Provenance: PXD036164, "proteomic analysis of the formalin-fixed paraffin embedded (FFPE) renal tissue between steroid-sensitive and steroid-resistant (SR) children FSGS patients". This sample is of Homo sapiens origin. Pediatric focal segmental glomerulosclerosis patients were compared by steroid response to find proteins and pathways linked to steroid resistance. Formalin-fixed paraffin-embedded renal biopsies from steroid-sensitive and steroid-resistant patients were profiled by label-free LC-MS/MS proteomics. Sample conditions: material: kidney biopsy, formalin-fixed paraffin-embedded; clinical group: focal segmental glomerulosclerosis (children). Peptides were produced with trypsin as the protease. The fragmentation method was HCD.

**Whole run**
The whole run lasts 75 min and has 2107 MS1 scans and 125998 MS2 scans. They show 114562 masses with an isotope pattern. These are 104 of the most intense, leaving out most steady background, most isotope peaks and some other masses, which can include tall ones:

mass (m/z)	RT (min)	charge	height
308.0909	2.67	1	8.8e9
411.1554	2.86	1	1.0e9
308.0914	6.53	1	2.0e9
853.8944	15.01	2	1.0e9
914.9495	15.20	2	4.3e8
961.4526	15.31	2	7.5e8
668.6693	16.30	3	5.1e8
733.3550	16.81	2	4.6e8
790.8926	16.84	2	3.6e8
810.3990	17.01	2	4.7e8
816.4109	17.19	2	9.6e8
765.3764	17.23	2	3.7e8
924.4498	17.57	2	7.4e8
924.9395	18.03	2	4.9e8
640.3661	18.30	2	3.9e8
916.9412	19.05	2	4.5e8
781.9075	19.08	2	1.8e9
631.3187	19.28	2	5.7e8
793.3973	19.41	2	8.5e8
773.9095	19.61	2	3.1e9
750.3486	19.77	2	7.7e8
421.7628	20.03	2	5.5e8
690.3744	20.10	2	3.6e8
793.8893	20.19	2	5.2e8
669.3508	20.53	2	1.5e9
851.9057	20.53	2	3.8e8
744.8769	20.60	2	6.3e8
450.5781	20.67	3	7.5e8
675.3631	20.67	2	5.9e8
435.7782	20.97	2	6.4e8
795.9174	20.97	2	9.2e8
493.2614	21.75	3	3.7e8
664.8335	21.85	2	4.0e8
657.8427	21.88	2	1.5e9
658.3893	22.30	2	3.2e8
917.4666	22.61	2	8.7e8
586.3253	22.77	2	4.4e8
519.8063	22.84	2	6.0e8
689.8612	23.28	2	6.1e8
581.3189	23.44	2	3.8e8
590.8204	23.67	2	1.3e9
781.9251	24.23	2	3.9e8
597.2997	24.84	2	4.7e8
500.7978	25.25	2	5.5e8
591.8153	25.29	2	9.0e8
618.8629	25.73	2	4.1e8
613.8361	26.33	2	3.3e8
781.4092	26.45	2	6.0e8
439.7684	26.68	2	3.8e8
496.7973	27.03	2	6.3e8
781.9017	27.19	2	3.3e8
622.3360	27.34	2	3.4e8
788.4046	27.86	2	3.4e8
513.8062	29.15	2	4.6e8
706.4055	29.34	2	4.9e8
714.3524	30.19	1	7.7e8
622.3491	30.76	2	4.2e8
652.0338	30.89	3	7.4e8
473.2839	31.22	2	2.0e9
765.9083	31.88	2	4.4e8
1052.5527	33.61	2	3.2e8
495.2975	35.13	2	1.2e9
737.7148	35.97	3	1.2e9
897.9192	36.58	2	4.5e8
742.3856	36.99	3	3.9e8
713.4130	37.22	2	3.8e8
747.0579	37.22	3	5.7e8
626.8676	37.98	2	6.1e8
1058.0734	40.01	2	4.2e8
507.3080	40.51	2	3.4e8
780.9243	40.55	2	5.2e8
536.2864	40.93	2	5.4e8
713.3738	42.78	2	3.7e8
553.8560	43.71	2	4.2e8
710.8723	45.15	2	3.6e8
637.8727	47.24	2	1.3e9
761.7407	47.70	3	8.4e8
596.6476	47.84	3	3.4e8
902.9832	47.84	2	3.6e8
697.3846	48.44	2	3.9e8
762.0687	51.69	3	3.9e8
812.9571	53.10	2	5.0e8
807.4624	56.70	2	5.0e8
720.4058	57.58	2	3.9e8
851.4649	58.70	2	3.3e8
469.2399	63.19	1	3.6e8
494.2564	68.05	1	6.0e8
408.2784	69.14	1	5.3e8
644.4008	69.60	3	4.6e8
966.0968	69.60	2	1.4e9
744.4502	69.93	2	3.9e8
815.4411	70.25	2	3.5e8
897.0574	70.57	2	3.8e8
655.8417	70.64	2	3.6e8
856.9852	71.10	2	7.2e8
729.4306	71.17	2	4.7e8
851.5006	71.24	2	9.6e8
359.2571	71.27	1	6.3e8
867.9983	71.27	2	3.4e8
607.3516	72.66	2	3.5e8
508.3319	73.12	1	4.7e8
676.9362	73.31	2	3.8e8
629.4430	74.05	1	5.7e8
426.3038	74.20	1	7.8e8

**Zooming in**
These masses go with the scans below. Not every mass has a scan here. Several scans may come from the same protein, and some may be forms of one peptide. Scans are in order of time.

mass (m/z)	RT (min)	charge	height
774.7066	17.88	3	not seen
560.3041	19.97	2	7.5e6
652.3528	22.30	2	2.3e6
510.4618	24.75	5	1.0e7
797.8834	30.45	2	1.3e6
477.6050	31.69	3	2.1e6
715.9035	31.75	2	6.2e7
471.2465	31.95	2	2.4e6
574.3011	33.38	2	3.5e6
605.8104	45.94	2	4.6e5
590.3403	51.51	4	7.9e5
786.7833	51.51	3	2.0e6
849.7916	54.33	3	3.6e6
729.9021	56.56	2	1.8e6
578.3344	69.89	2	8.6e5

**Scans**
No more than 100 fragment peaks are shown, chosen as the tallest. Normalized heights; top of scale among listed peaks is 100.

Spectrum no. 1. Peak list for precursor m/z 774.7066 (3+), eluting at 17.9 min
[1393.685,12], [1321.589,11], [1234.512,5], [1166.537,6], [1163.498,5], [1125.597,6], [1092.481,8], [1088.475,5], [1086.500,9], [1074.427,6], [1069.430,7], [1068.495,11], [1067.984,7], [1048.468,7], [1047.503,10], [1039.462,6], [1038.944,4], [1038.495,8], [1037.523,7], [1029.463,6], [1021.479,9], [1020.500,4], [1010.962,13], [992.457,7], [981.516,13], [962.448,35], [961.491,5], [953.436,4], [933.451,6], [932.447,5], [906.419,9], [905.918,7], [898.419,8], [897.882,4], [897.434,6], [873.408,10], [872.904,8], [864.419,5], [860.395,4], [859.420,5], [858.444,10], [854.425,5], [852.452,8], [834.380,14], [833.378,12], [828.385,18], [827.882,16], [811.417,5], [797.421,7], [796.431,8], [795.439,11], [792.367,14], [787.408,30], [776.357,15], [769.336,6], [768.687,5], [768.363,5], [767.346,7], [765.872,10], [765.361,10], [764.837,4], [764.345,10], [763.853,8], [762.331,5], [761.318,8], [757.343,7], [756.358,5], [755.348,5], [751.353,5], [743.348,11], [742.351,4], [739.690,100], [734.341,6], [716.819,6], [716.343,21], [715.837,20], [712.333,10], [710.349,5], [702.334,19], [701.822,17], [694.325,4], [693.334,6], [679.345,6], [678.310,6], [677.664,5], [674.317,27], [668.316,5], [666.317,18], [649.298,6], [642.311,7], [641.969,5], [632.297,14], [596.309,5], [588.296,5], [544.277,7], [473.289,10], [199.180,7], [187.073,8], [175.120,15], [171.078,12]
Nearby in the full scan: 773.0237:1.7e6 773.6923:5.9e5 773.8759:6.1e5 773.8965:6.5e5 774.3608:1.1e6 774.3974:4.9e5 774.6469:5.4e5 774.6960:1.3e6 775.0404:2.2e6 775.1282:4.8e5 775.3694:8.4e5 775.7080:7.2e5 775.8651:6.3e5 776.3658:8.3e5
Suggested sequence: ADRDESSPYAAM[Carbamidomethyl]LAAQDVAQR
Estimated confidence: 0.40
Source protein: Small ribosomal subunit protein uS11 (RPS14, P62263), if the peptide is right
Fragment annotation:
ion	m/z
y1	175.120
b2	187.073
y4	473.289
b7	761.318
b14(2+)	768.363
precursor-H2O(3+)	768.687
y7	787.408
y8	858.444
y16-H2O(2+)	859.420
y19(2+)	1068.495
b10	1092.481
b11	1163.498

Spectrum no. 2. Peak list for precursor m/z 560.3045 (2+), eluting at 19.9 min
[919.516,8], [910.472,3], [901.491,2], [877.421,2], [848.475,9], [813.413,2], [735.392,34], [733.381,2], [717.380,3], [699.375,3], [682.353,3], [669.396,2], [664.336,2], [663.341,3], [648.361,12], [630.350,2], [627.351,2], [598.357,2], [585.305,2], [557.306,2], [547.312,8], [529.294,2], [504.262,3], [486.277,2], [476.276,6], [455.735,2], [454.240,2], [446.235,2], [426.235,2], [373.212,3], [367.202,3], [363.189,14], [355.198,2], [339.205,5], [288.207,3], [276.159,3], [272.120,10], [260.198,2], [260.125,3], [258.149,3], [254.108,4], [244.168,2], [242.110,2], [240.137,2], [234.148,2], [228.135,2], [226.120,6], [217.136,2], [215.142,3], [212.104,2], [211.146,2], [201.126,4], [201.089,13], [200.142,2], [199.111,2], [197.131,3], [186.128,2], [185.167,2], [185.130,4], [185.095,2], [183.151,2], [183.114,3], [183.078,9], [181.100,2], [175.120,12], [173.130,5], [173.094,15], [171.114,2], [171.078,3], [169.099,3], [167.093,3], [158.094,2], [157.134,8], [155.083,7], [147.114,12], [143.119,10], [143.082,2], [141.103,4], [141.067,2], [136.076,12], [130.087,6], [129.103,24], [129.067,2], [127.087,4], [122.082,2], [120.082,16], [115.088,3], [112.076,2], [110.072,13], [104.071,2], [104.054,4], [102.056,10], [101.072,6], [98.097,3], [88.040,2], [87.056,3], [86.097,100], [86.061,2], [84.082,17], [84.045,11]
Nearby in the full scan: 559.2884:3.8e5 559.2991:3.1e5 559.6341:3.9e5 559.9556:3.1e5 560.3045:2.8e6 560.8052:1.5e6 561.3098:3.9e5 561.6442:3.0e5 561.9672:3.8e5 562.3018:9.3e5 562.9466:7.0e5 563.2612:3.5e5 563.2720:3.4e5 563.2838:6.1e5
Suggested sequence: EAALSTALSEK
Estimated confidence: 0.99
Source protein: Prelamin-A/C (LMNA, P02545)
Fragment annotation:
ion	m/z
imm E-H2O	84.045
imm K-NH3	84.082
imm L/I	86.097
a1	102.056
internal-AA-CO	115.088
y1-H2O	129.103
y1-NH3	130.087
internal-AA	143.082
y1	147.114
internal-AL-CO	157.134
a2	173.094
internal-LS-CO	173.130
b2-H2O	183.078
internal-LS-H2O	183.114
internal-AL	185.130
b2	201.089
internal-LS	201.126
y2-H2O	258.149
internal-STA	260.125
b3	272.120
y2	276.159
y3	363.189
b4-H2O	367.202
internal-ALST	373.212
b5-H2O	454.240
y4	476.276
y5-H2O	529.294
y5	547.312
y6-H2O	630.350
y6	648.361
y7-H2O	717.380
y7	735.392
y8	848.475
y9-H2O	901.491
y9	919.516

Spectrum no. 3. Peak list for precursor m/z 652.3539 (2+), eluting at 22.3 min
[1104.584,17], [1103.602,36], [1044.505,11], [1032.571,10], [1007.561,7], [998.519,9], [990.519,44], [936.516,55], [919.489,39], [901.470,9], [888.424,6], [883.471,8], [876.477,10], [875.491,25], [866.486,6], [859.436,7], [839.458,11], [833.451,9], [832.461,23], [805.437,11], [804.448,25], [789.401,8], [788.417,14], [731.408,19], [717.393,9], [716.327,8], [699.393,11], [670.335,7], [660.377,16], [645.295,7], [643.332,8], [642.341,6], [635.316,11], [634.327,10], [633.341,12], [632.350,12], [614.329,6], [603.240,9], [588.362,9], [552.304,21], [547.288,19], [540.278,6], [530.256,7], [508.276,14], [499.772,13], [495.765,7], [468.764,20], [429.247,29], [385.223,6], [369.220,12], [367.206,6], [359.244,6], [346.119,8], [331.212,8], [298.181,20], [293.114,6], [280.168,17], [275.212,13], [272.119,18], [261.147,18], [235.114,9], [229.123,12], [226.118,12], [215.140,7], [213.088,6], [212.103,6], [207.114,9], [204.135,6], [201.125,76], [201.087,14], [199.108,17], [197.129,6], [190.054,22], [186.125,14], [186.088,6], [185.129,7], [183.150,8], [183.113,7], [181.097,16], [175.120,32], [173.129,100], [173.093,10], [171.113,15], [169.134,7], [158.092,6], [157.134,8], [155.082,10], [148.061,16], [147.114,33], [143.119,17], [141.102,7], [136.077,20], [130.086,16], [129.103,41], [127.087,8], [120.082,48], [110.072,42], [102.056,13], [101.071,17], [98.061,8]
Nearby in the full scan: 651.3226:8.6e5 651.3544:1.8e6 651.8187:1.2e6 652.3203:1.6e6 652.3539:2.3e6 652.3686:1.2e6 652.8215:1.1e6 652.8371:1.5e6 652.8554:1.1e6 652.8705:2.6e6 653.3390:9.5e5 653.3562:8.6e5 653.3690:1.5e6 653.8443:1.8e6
Against scan 2, this peptide measures about 184.10 Da heavier. Shared peaks include that scan's b2 and b3. Shifted by that mass: scan 2's y1 to 331.212 (y2 here), y3 to 547.288 (y4 here), y4 to 660.377 (y5 here), y5 to 731.408 (y6 here), y6 to 832.461 (y7 here).
Suggested sequence: EAALSTALSEK[Formyl]R
Estimated confidence: 0.90
Source protein: Prelamin-A/C (LMNA, P02545)
Fragment annotation:
ion	m/z
a1	102.056
y1-NH3	158.092
a2	173.093
y1	175.120
b2	201.087
b3	272.119
y2	331.212
y9-NH3(2+)	508.276
y4-NH3	530.256
y4	547.288
y10(2+)	552.304
precursor-H2O(2+)	643.332
y5	660.377
y6	731.408
y7	832.461
y8-H2O	901.470
y8	919.489
y9	1032.571
y10	1103.602

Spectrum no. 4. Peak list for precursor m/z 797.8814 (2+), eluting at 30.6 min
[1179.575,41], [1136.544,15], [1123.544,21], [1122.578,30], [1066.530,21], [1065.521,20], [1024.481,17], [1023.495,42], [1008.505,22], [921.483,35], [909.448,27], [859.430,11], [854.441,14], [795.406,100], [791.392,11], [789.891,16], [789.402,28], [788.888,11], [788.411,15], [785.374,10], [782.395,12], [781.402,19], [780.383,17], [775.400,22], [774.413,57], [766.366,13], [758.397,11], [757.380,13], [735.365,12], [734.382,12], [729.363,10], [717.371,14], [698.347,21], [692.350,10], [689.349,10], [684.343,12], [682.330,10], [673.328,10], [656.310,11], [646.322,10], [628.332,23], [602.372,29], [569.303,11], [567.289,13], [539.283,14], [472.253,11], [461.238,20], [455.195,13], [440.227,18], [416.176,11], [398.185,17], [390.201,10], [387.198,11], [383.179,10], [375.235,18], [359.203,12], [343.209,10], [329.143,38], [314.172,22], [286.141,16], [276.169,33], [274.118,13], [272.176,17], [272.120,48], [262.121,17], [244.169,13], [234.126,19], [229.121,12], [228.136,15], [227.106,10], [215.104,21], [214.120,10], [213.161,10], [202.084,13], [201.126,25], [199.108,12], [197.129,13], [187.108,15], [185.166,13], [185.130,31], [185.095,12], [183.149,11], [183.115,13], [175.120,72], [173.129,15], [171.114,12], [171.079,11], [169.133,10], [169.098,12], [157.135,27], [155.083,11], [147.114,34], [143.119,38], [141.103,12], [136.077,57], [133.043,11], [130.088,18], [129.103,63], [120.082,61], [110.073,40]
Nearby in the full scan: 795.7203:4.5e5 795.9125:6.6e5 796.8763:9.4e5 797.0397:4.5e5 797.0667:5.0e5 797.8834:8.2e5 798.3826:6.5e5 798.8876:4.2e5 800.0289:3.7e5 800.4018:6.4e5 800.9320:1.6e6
Suggested sequence: [Formyl]-SVGGSGGGSFGDNLVTR
Estimated confidence: 0.85
Source protein: Prelamin-A/C (LMNA, P02545)
Fragment annotation:
ion	m/z
imm F	120.082
y1	175.120
a2	187.108
internal-GGS	202.084
internal-VGG	214.120
b2	215.104
b3	272.120
y2	276.169
b4	329.143
y3	375.235
b5	416.176
b6-H2O	455.195
y8(2+)	461.238
y5	602.372
y7-NH3	757.380
y7	774.413
y8	921.483
y9	1008.505
y10	1065.521
y10 isotope	1066.530
y12	1179.575

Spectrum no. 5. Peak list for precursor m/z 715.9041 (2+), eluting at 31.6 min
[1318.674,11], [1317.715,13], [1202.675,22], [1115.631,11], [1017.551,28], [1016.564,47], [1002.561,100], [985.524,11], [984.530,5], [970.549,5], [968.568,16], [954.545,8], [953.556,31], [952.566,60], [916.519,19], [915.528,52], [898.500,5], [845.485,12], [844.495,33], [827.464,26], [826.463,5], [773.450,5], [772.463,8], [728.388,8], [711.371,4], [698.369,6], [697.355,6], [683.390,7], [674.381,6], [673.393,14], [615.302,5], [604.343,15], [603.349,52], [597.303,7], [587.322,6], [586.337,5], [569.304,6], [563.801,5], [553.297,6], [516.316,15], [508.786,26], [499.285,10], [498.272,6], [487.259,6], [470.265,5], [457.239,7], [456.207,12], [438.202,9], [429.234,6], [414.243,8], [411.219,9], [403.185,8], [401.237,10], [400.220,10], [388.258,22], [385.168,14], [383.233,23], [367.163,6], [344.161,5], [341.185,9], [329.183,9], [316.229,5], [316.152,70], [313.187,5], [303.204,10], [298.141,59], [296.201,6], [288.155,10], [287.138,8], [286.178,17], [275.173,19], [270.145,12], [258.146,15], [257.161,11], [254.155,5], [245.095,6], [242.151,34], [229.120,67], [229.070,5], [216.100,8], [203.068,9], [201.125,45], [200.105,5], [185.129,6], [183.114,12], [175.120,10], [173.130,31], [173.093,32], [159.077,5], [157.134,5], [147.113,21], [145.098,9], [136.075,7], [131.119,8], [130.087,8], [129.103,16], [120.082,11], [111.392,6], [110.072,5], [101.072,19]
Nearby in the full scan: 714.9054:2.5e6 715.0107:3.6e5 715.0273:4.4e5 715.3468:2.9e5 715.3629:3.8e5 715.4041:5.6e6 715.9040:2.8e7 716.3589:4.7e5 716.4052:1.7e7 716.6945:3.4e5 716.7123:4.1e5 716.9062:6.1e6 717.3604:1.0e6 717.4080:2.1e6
Suggested sequence: IDSLSAQLSQLQK
Estimated confidence: 0.99
Source protein: Prelamin-A/C (LMNA, P02545)
Fragment annotation:
ion	m/z
imm Q	101.072
y1-H2O	129.103
y1-NH3	130.087
y1	147.113
internal-SA	159.077
internal-AQ	200.105
a2	201.125
internal-DS	203.068
internal-SQ	216.100
b2	229.120
internal-QL	242.151
y2-H2O	257.161
y2-NH3	258.146
y2	275.173
internal-SAQ	287.138
a3	288.155
b3-H2O	298.141
internal-AQL	313.187
b3	316.152
internal-QLS	329.183
y3	388.258
internal-LSAQ	400.220
internal-DSLS	403.185
b4	429.234
internal-QLSQ	457.239
y4-NH3	499.285
y4	516.316
y5	603.349
b7-H2O	697.355
y7-NH3	827.464
y7	844.495
y8-NH3	898.500
y8	915.528
y9	1002.561
y11	1202.675
y12	1317.715

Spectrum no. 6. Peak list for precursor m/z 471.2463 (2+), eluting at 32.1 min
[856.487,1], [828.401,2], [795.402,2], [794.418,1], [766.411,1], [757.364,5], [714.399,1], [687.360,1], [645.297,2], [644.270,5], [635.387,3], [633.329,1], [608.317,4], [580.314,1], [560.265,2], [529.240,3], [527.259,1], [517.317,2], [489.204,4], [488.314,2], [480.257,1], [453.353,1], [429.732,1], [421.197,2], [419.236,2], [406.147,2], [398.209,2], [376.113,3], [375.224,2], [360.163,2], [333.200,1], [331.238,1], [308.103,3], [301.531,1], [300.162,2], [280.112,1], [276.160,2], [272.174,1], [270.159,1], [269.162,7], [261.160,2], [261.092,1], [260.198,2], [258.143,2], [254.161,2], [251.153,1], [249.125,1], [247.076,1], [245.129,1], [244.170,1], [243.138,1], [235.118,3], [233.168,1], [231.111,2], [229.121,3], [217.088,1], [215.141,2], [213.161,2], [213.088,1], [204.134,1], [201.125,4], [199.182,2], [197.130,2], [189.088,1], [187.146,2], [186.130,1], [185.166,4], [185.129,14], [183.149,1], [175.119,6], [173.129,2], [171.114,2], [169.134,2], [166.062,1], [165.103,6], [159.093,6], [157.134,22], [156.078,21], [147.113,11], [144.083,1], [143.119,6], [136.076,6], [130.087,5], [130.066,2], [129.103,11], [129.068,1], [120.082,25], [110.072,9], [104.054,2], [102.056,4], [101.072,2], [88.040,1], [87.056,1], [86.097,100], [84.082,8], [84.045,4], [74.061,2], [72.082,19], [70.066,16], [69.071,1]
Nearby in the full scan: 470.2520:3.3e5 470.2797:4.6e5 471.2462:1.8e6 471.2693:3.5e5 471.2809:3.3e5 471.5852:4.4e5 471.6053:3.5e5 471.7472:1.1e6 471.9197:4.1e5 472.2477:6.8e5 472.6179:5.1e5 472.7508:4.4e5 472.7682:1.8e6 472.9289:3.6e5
Suggested sequence: LALDMEIH
Estimated confidence: 0.99
Source protein: Prelamin-A/C (LMNA, P02545)
Fragment annotation:
ion	m/z
imm E-H2O	84.045
imm L/I	86.097
imm D	88.040
imm E	102.056
imm M	104.054
imm H	110.072
y1	156.078
a2	157.134
b2	185.129
internal-LD-CO	201.125
internal-LD	229.121
internal-DM	247.076
y2-H2O	251.153
internal-ME	261.092
y2	269.162
internal-LDM	360.163
y3	398.209
internal-LDME	489.204
y4	529.240
y5	644.270
y6	757.364
y7	828.401

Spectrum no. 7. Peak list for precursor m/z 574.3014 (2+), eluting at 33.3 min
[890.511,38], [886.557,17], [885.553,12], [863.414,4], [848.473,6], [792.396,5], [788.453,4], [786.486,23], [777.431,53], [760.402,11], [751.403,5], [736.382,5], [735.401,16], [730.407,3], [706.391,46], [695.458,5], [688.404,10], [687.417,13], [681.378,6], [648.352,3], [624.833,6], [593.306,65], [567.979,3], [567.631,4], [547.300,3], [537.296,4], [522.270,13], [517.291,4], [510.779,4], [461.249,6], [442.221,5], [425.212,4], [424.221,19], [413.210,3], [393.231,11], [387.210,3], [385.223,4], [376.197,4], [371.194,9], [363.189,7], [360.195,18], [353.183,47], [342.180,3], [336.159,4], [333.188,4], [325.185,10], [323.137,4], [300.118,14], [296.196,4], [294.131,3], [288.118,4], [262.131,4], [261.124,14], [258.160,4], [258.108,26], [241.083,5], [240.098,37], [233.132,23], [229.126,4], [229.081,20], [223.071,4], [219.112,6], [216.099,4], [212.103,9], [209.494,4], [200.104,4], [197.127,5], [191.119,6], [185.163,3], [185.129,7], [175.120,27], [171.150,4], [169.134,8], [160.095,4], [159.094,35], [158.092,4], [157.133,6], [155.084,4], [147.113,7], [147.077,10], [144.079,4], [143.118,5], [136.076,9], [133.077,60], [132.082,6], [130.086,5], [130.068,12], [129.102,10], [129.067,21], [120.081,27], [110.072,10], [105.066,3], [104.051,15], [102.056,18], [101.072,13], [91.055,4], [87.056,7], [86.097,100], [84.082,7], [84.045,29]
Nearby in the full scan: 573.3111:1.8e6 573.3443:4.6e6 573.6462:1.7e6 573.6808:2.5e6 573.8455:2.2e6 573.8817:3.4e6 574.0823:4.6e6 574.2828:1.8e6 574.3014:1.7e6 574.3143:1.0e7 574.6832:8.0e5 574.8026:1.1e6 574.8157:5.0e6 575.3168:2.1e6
Suggested sequence: [Formyl]-EAALSTALSEK
Estimated confidence: 0.40
Source protein: Prelamin-A/C (LMNA, P02545), if the peptide is right
Fragment annotation:
ion	m/z
imm E-H2O	84.045
imm K-NH3	84.082
imm L/I	86.097
imm E	102.056
y1-H2O	129.102
y1-NH3	130.086
y1	147.113
b2	229.081
b3	300.118
y3	363.189
b4	413.210
y5	547.300
y6	648.352
y7	735.401
y8	848.473

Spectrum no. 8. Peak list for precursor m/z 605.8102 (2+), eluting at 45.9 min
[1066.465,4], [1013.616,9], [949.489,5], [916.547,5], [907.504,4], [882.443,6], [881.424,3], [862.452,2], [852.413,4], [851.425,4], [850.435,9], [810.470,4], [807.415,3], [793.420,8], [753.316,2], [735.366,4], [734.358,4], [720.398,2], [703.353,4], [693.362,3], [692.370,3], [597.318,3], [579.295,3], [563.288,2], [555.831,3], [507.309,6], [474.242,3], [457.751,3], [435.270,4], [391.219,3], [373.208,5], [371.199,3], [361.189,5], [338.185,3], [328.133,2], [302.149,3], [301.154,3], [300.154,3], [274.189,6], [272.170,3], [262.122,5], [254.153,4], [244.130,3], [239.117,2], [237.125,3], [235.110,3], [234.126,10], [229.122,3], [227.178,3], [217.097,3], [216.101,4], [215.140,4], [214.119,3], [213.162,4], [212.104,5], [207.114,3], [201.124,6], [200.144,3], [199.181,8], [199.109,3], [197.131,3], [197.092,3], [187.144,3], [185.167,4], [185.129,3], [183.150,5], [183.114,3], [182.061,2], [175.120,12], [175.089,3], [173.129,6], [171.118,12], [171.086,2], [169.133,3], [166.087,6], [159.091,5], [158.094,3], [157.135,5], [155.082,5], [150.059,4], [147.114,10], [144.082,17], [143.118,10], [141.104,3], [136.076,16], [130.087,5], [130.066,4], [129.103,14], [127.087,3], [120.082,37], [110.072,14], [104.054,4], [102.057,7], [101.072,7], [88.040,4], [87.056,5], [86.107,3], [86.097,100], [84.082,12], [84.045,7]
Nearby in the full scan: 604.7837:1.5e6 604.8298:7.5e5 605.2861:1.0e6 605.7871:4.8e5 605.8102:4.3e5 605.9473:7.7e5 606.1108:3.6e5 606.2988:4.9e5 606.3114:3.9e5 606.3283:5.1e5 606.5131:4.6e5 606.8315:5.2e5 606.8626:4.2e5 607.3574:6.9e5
Suggested sequence: NFVFWQDVR
Estimated confidence: 0.98
Source protein: Oxysterol-binding protein-related protein 3 (OSBPL3, Q9H4L5)
Fragment annotation:
ion	m/z
imm Q-NH3	84.045
a1	87.056
imm D	88.040
imm Q	101.072
imm F	120.082
y1-NH3	158.094
imm W	159.091
y1	175.120
a2	234.126
b2	262.122
y2	274.189
b3	361.189
y3-H2O	371.199
y5	703.353
y6	850.435
y7	949.489

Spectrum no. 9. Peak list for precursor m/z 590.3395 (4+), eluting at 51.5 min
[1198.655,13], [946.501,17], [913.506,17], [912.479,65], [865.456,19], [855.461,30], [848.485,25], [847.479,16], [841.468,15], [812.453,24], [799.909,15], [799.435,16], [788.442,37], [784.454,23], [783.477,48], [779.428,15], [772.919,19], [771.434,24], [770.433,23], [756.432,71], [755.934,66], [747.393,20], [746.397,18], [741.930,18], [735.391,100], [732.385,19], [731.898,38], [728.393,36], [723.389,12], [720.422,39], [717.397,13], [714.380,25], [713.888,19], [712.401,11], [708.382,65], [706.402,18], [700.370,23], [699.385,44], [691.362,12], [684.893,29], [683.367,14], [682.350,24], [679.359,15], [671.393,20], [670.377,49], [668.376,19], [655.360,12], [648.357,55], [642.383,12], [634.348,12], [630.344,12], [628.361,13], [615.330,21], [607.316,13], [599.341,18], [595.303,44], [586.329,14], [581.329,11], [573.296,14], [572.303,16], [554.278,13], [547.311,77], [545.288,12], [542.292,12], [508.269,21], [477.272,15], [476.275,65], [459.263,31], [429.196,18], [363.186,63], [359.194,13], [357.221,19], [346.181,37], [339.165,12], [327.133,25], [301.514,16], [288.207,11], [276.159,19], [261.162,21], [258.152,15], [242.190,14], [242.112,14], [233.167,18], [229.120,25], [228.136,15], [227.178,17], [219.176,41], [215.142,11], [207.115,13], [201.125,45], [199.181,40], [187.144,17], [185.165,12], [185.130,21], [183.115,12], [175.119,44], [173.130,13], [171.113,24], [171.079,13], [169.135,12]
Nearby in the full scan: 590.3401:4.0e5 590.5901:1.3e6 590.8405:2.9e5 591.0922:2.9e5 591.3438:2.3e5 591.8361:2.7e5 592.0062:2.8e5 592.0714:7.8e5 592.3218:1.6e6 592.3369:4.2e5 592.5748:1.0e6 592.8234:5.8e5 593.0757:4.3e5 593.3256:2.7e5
Compared with scan 2, this peptide measures about 1238.73 Da heavier. Recurring here: scan 2's y2, y3, y4, y5, y6, y7 and y8.
Suggested sequence: LKDLEALLNSK[Methyl]EAALSTALSEK
Estimated confidence: 0.65
Other possibilities: LKDLEALLNSKE[Methyl]AALSTALSEK 0.25
Source protein: Prelamin-A/C (LMNA, P02545)
Fragment annotation for the first candidate:
ion	m/z
b2	242.190
y2-H2O	258.152
y2	276.159
b3	357.221
y7-H2O(2+)	359.194
y3	363.186
y4	476.275
y5	547.311
b5-H2O	581.329
b5	599.341
b18(3+)	628.361
y18(3+)	630.344
a6	642.383
y6	648.357
b6	670.377
b12(2+)	684.893
y20(3+)	706.402
y7-H2O	717.397
b13(2+)	720.422
y14-NH3(2+)	723.389
y14(2+)	731.898
y7	735.391
b14(2+)	755.934
b14(2+) isotope	756.432
y15-H2O(2+)	779.428
b7	783.477
y15(2+)	788.442
b16-NH3(2+)	847.479
y8	848.485

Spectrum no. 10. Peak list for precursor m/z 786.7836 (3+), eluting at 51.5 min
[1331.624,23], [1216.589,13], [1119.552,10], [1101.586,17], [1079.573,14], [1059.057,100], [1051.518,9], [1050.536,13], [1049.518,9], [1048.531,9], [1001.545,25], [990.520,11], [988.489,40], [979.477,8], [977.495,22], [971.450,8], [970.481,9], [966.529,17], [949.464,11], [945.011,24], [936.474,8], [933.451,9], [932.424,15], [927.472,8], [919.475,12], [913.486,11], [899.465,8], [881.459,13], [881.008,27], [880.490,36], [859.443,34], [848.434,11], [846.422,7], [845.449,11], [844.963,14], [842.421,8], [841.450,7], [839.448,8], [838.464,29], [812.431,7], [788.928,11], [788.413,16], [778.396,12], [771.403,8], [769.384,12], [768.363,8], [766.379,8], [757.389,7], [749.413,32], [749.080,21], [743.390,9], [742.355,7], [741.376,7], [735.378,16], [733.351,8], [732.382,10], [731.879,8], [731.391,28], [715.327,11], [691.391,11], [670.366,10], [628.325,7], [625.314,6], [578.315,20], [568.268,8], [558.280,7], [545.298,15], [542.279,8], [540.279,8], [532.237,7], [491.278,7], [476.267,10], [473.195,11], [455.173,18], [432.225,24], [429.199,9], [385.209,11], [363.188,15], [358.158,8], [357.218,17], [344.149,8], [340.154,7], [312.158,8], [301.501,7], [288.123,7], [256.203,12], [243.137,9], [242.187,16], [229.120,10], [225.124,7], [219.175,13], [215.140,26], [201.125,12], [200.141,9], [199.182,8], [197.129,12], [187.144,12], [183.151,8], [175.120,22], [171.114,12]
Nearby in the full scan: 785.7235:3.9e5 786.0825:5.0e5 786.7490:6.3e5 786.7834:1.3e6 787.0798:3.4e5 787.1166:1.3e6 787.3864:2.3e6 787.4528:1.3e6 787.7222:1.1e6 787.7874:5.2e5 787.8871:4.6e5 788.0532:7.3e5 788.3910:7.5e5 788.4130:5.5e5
Suggested sequence: LKDLEALLNSK[Methyl]EAALSTALSEK
Estimated confidence: 0.30
Other possibilities: LKDLEALLNSKE[Methyl]AALSTALSEK 0.05
Source protein: Prelamin-A/C (LMNA, P02545), if the peptide is right
Fragment annotation for the first candidate:
ion	m/z
b2	242.187
b3	357.218
internal-DLE	358.158
y3	363.188
y4	476.267
b6	670.366
y14(2+)	731.879
y14(2+) isotope	732.382
y7	735.378
y15(2+)	788.413
y16(2+)	844.963
y17(2+)	880.490
y18-NH3(2+)	936.474
y18(2+)	945.011
y10	990.520
y19(2+)	1001.545
y20-NH3(2+)	1050.536
y20(2+)	1059.057
y11-H2O	1101.586

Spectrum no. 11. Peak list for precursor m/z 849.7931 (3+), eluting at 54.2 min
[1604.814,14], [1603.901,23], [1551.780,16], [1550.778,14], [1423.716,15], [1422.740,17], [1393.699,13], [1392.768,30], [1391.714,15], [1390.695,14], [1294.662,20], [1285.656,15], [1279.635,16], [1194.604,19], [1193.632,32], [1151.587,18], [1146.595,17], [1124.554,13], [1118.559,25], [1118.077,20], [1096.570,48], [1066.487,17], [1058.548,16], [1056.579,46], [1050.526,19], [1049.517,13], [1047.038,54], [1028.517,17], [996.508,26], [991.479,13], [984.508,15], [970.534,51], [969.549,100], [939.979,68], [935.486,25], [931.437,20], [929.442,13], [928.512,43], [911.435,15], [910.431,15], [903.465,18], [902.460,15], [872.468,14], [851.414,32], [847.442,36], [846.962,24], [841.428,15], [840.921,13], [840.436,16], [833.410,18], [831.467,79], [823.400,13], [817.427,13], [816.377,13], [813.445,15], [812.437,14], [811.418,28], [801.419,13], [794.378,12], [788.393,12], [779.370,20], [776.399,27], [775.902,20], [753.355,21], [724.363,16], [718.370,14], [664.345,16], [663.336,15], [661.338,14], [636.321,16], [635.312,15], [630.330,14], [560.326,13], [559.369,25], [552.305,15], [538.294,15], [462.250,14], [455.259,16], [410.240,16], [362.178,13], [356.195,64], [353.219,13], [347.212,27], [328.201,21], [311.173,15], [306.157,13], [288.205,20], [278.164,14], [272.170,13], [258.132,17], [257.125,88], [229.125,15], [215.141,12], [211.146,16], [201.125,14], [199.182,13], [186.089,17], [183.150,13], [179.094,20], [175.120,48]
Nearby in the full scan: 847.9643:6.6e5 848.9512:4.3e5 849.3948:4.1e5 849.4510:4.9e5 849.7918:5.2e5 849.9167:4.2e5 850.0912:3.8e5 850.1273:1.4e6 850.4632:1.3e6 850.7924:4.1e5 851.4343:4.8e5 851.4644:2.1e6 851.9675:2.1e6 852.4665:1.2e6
Suggested sequence: no reliable match

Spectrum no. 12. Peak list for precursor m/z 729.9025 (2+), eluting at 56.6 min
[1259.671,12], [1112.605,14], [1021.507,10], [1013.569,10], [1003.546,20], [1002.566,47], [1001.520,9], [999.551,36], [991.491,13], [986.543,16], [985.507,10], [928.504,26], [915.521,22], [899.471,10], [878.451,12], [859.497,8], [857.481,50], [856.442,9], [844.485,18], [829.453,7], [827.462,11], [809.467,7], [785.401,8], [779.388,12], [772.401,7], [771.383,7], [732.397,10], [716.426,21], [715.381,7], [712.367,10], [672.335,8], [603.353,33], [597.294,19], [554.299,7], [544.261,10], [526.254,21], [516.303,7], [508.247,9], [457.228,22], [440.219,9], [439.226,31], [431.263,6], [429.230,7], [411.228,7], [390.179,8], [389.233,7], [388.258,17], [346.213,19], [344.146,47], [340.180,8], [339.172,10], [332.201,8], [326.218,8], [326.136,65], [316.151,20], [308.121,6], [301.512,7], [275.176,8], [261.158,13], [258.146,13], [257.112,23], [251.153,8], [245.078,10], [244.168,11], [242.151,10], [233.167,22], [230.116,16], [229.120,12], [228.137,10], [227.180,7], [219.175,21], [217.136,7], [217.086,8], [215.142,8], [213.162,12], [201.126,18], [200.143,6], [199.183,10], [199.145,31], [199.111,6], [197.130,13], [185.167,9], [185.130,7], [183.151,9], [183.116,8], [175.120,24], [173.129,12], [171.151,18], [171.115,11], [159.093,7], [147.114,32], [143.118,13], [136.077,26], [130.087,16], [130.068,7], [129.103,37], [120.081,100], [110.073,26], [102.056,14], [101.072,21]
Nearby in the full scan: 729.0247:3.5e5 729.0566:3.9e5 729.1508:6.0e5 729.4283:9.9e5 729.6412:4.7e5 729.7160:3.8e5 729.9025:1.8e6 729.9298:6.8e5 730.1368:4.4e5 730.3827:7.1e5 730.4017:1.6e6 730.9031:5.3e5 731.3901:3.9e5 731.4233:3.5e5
Compared with scan 5, the neutral mass is about 28.00 Da heavier. Recurring here: that scan's y1, y2, y3, y5, y7, y8 and y9. Shifted by that mass: that scan's b2 to 257.112, b3 to 344.146, b4 to 457.228.
Suggested sequence: [Formyl]-IDSLSAQLSQLQK
Estimated confidence: 0.90
Source protein: Prelamin-A/C (LMNA, P02545)
Fragment annotation:
ion	m/z
imm Q	101.072
y1-H2O	129.103
y1-NH3	130.087
y1	147.114
a2	229.120
b2	257.112
y2-NH3	258.146
y2	275.176
a3	316.151
b3-H2O	326.136
b3	344.146
y3	388.258
b4-H2O	439.226
b4	457.228
b5-H2O	526.254
b5	544.261
b6-H2O	597.294
y5	603.353
y6	716.426
y7-NH3	827.462
y7	844.485
b8	856.442
y8	915.521
y9	1002.566

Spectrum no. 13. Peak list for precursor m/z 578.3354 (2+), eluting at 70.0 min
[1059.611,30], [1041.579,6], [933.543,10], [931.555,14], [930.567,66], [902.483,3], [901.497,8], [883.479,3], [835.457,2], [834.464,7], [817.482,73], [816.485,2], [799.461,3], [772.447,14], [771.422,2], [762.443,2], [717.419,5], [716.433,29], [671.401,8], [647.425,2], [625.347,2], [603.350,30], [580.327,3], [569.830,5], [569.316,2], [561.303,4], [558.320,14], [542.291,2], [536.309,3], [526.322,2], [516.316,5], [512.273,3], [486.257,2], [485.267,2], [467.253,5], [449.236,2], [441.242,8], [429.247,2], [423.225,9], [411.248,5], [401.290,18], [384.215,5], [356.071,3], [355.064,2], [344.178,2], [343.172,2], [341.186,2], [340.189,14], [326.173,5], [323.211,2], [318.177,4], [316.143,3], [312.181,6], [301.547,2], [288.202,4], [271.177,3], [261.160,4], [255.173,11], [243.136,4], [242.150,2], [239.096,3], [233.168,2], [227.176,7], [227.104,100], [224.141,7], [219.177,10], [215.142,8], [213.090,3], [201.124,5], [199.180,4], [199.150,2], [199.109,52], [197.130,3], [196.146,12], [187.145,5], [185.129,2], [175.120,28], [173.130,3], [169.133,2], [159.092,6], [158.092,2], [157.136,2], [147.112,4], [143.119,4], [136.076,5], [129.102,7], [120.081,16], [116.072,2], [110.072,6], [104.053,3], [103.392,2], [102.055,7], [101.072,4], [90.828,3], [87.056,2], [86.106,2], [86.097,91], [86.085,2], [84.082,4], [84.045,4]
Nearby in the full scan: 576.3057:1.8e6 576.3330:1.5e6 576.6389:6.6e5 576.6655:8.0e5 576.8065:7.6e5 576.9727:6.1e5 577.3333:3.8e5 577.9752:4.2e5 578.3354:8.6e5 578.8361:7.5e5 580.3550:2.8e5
Suggested sequence: [Formyl]-LLETLFVHR
Estimated confidence: 0.70
Source protein: Very-long-chain enoyl-CoA reductase (TECR, Q9NZ01), if the peptide is right
Fragment annotation:
ion	m/z
imm E-H2O	84.045
imm L/I	86.097
imm E	102.055
imm H	110.072
imm F	120.081
y1-NH3	158.092
y1	175.120
a2	227.176
b2	255.173
y2	312.181
b3	384.215
y3	411.248
b4-H2O	467.253
b4	485.267
y4	558.320
precursor-NH3(2+)	569.830
y5	671.401
y6	772.447
y7-H2O	883.479
y7	901.497

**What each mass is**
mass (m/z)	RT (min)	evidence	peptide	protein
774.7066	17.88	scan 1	ADRDESSPYAAM[Carbamidomethyl]LAAQDVAQR (only a guess)	RPS14, if the peptide is right
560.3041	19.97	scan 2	EAALSTALSEK	LMNA
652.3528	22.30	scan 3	EAALSTALSEK[Formyl]R	LMNA
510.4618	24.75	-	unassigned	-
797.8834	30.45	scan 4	[Formyl]-SVGGSGGGSFGDNLVTR	LMNA
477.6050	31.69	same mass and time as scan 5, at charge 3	IDSLSAQLSQLQK	LMNA
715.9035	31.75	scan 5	IDSLSAQLSQLQK	LMNA
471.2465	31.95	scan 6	LALDMEIH	LMNA
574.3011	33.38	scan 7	[Formyl]-EAALSTALSEK (only a guess)	LMNA, if the peptide is right
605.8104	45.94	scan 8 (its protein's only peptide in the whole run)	NFVFWQDVR	OSBPL3 (rests on one peptide)
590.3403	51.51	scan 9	LKDLEALLNSK[Methyl]EAALSTALSEK (site uncertain)	LMNA
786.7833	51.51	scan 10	LKDLEALLNSK[Methyl]EAALSTALSEK (only a guess)	LMNA, if the peptide is right
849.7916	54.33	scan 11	unassigned	-
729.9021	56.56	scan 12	[Formyl]-IDSLSAQLSQLQK	LMNA
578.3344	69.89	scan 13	[Formyl]-LLETLFVHR (uncertain)	TECR, if the peptide is right

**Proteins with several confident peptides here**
- Scans 2, 3, 4, 5, 6, 9 and 12: 6 peptides of Prelamin-A/C (LMNA, P02545). These scans cover residues 134-156, 299-311, 367-374 and 628-644 of its 664 residues. Scans 7 and 10 may belong here too.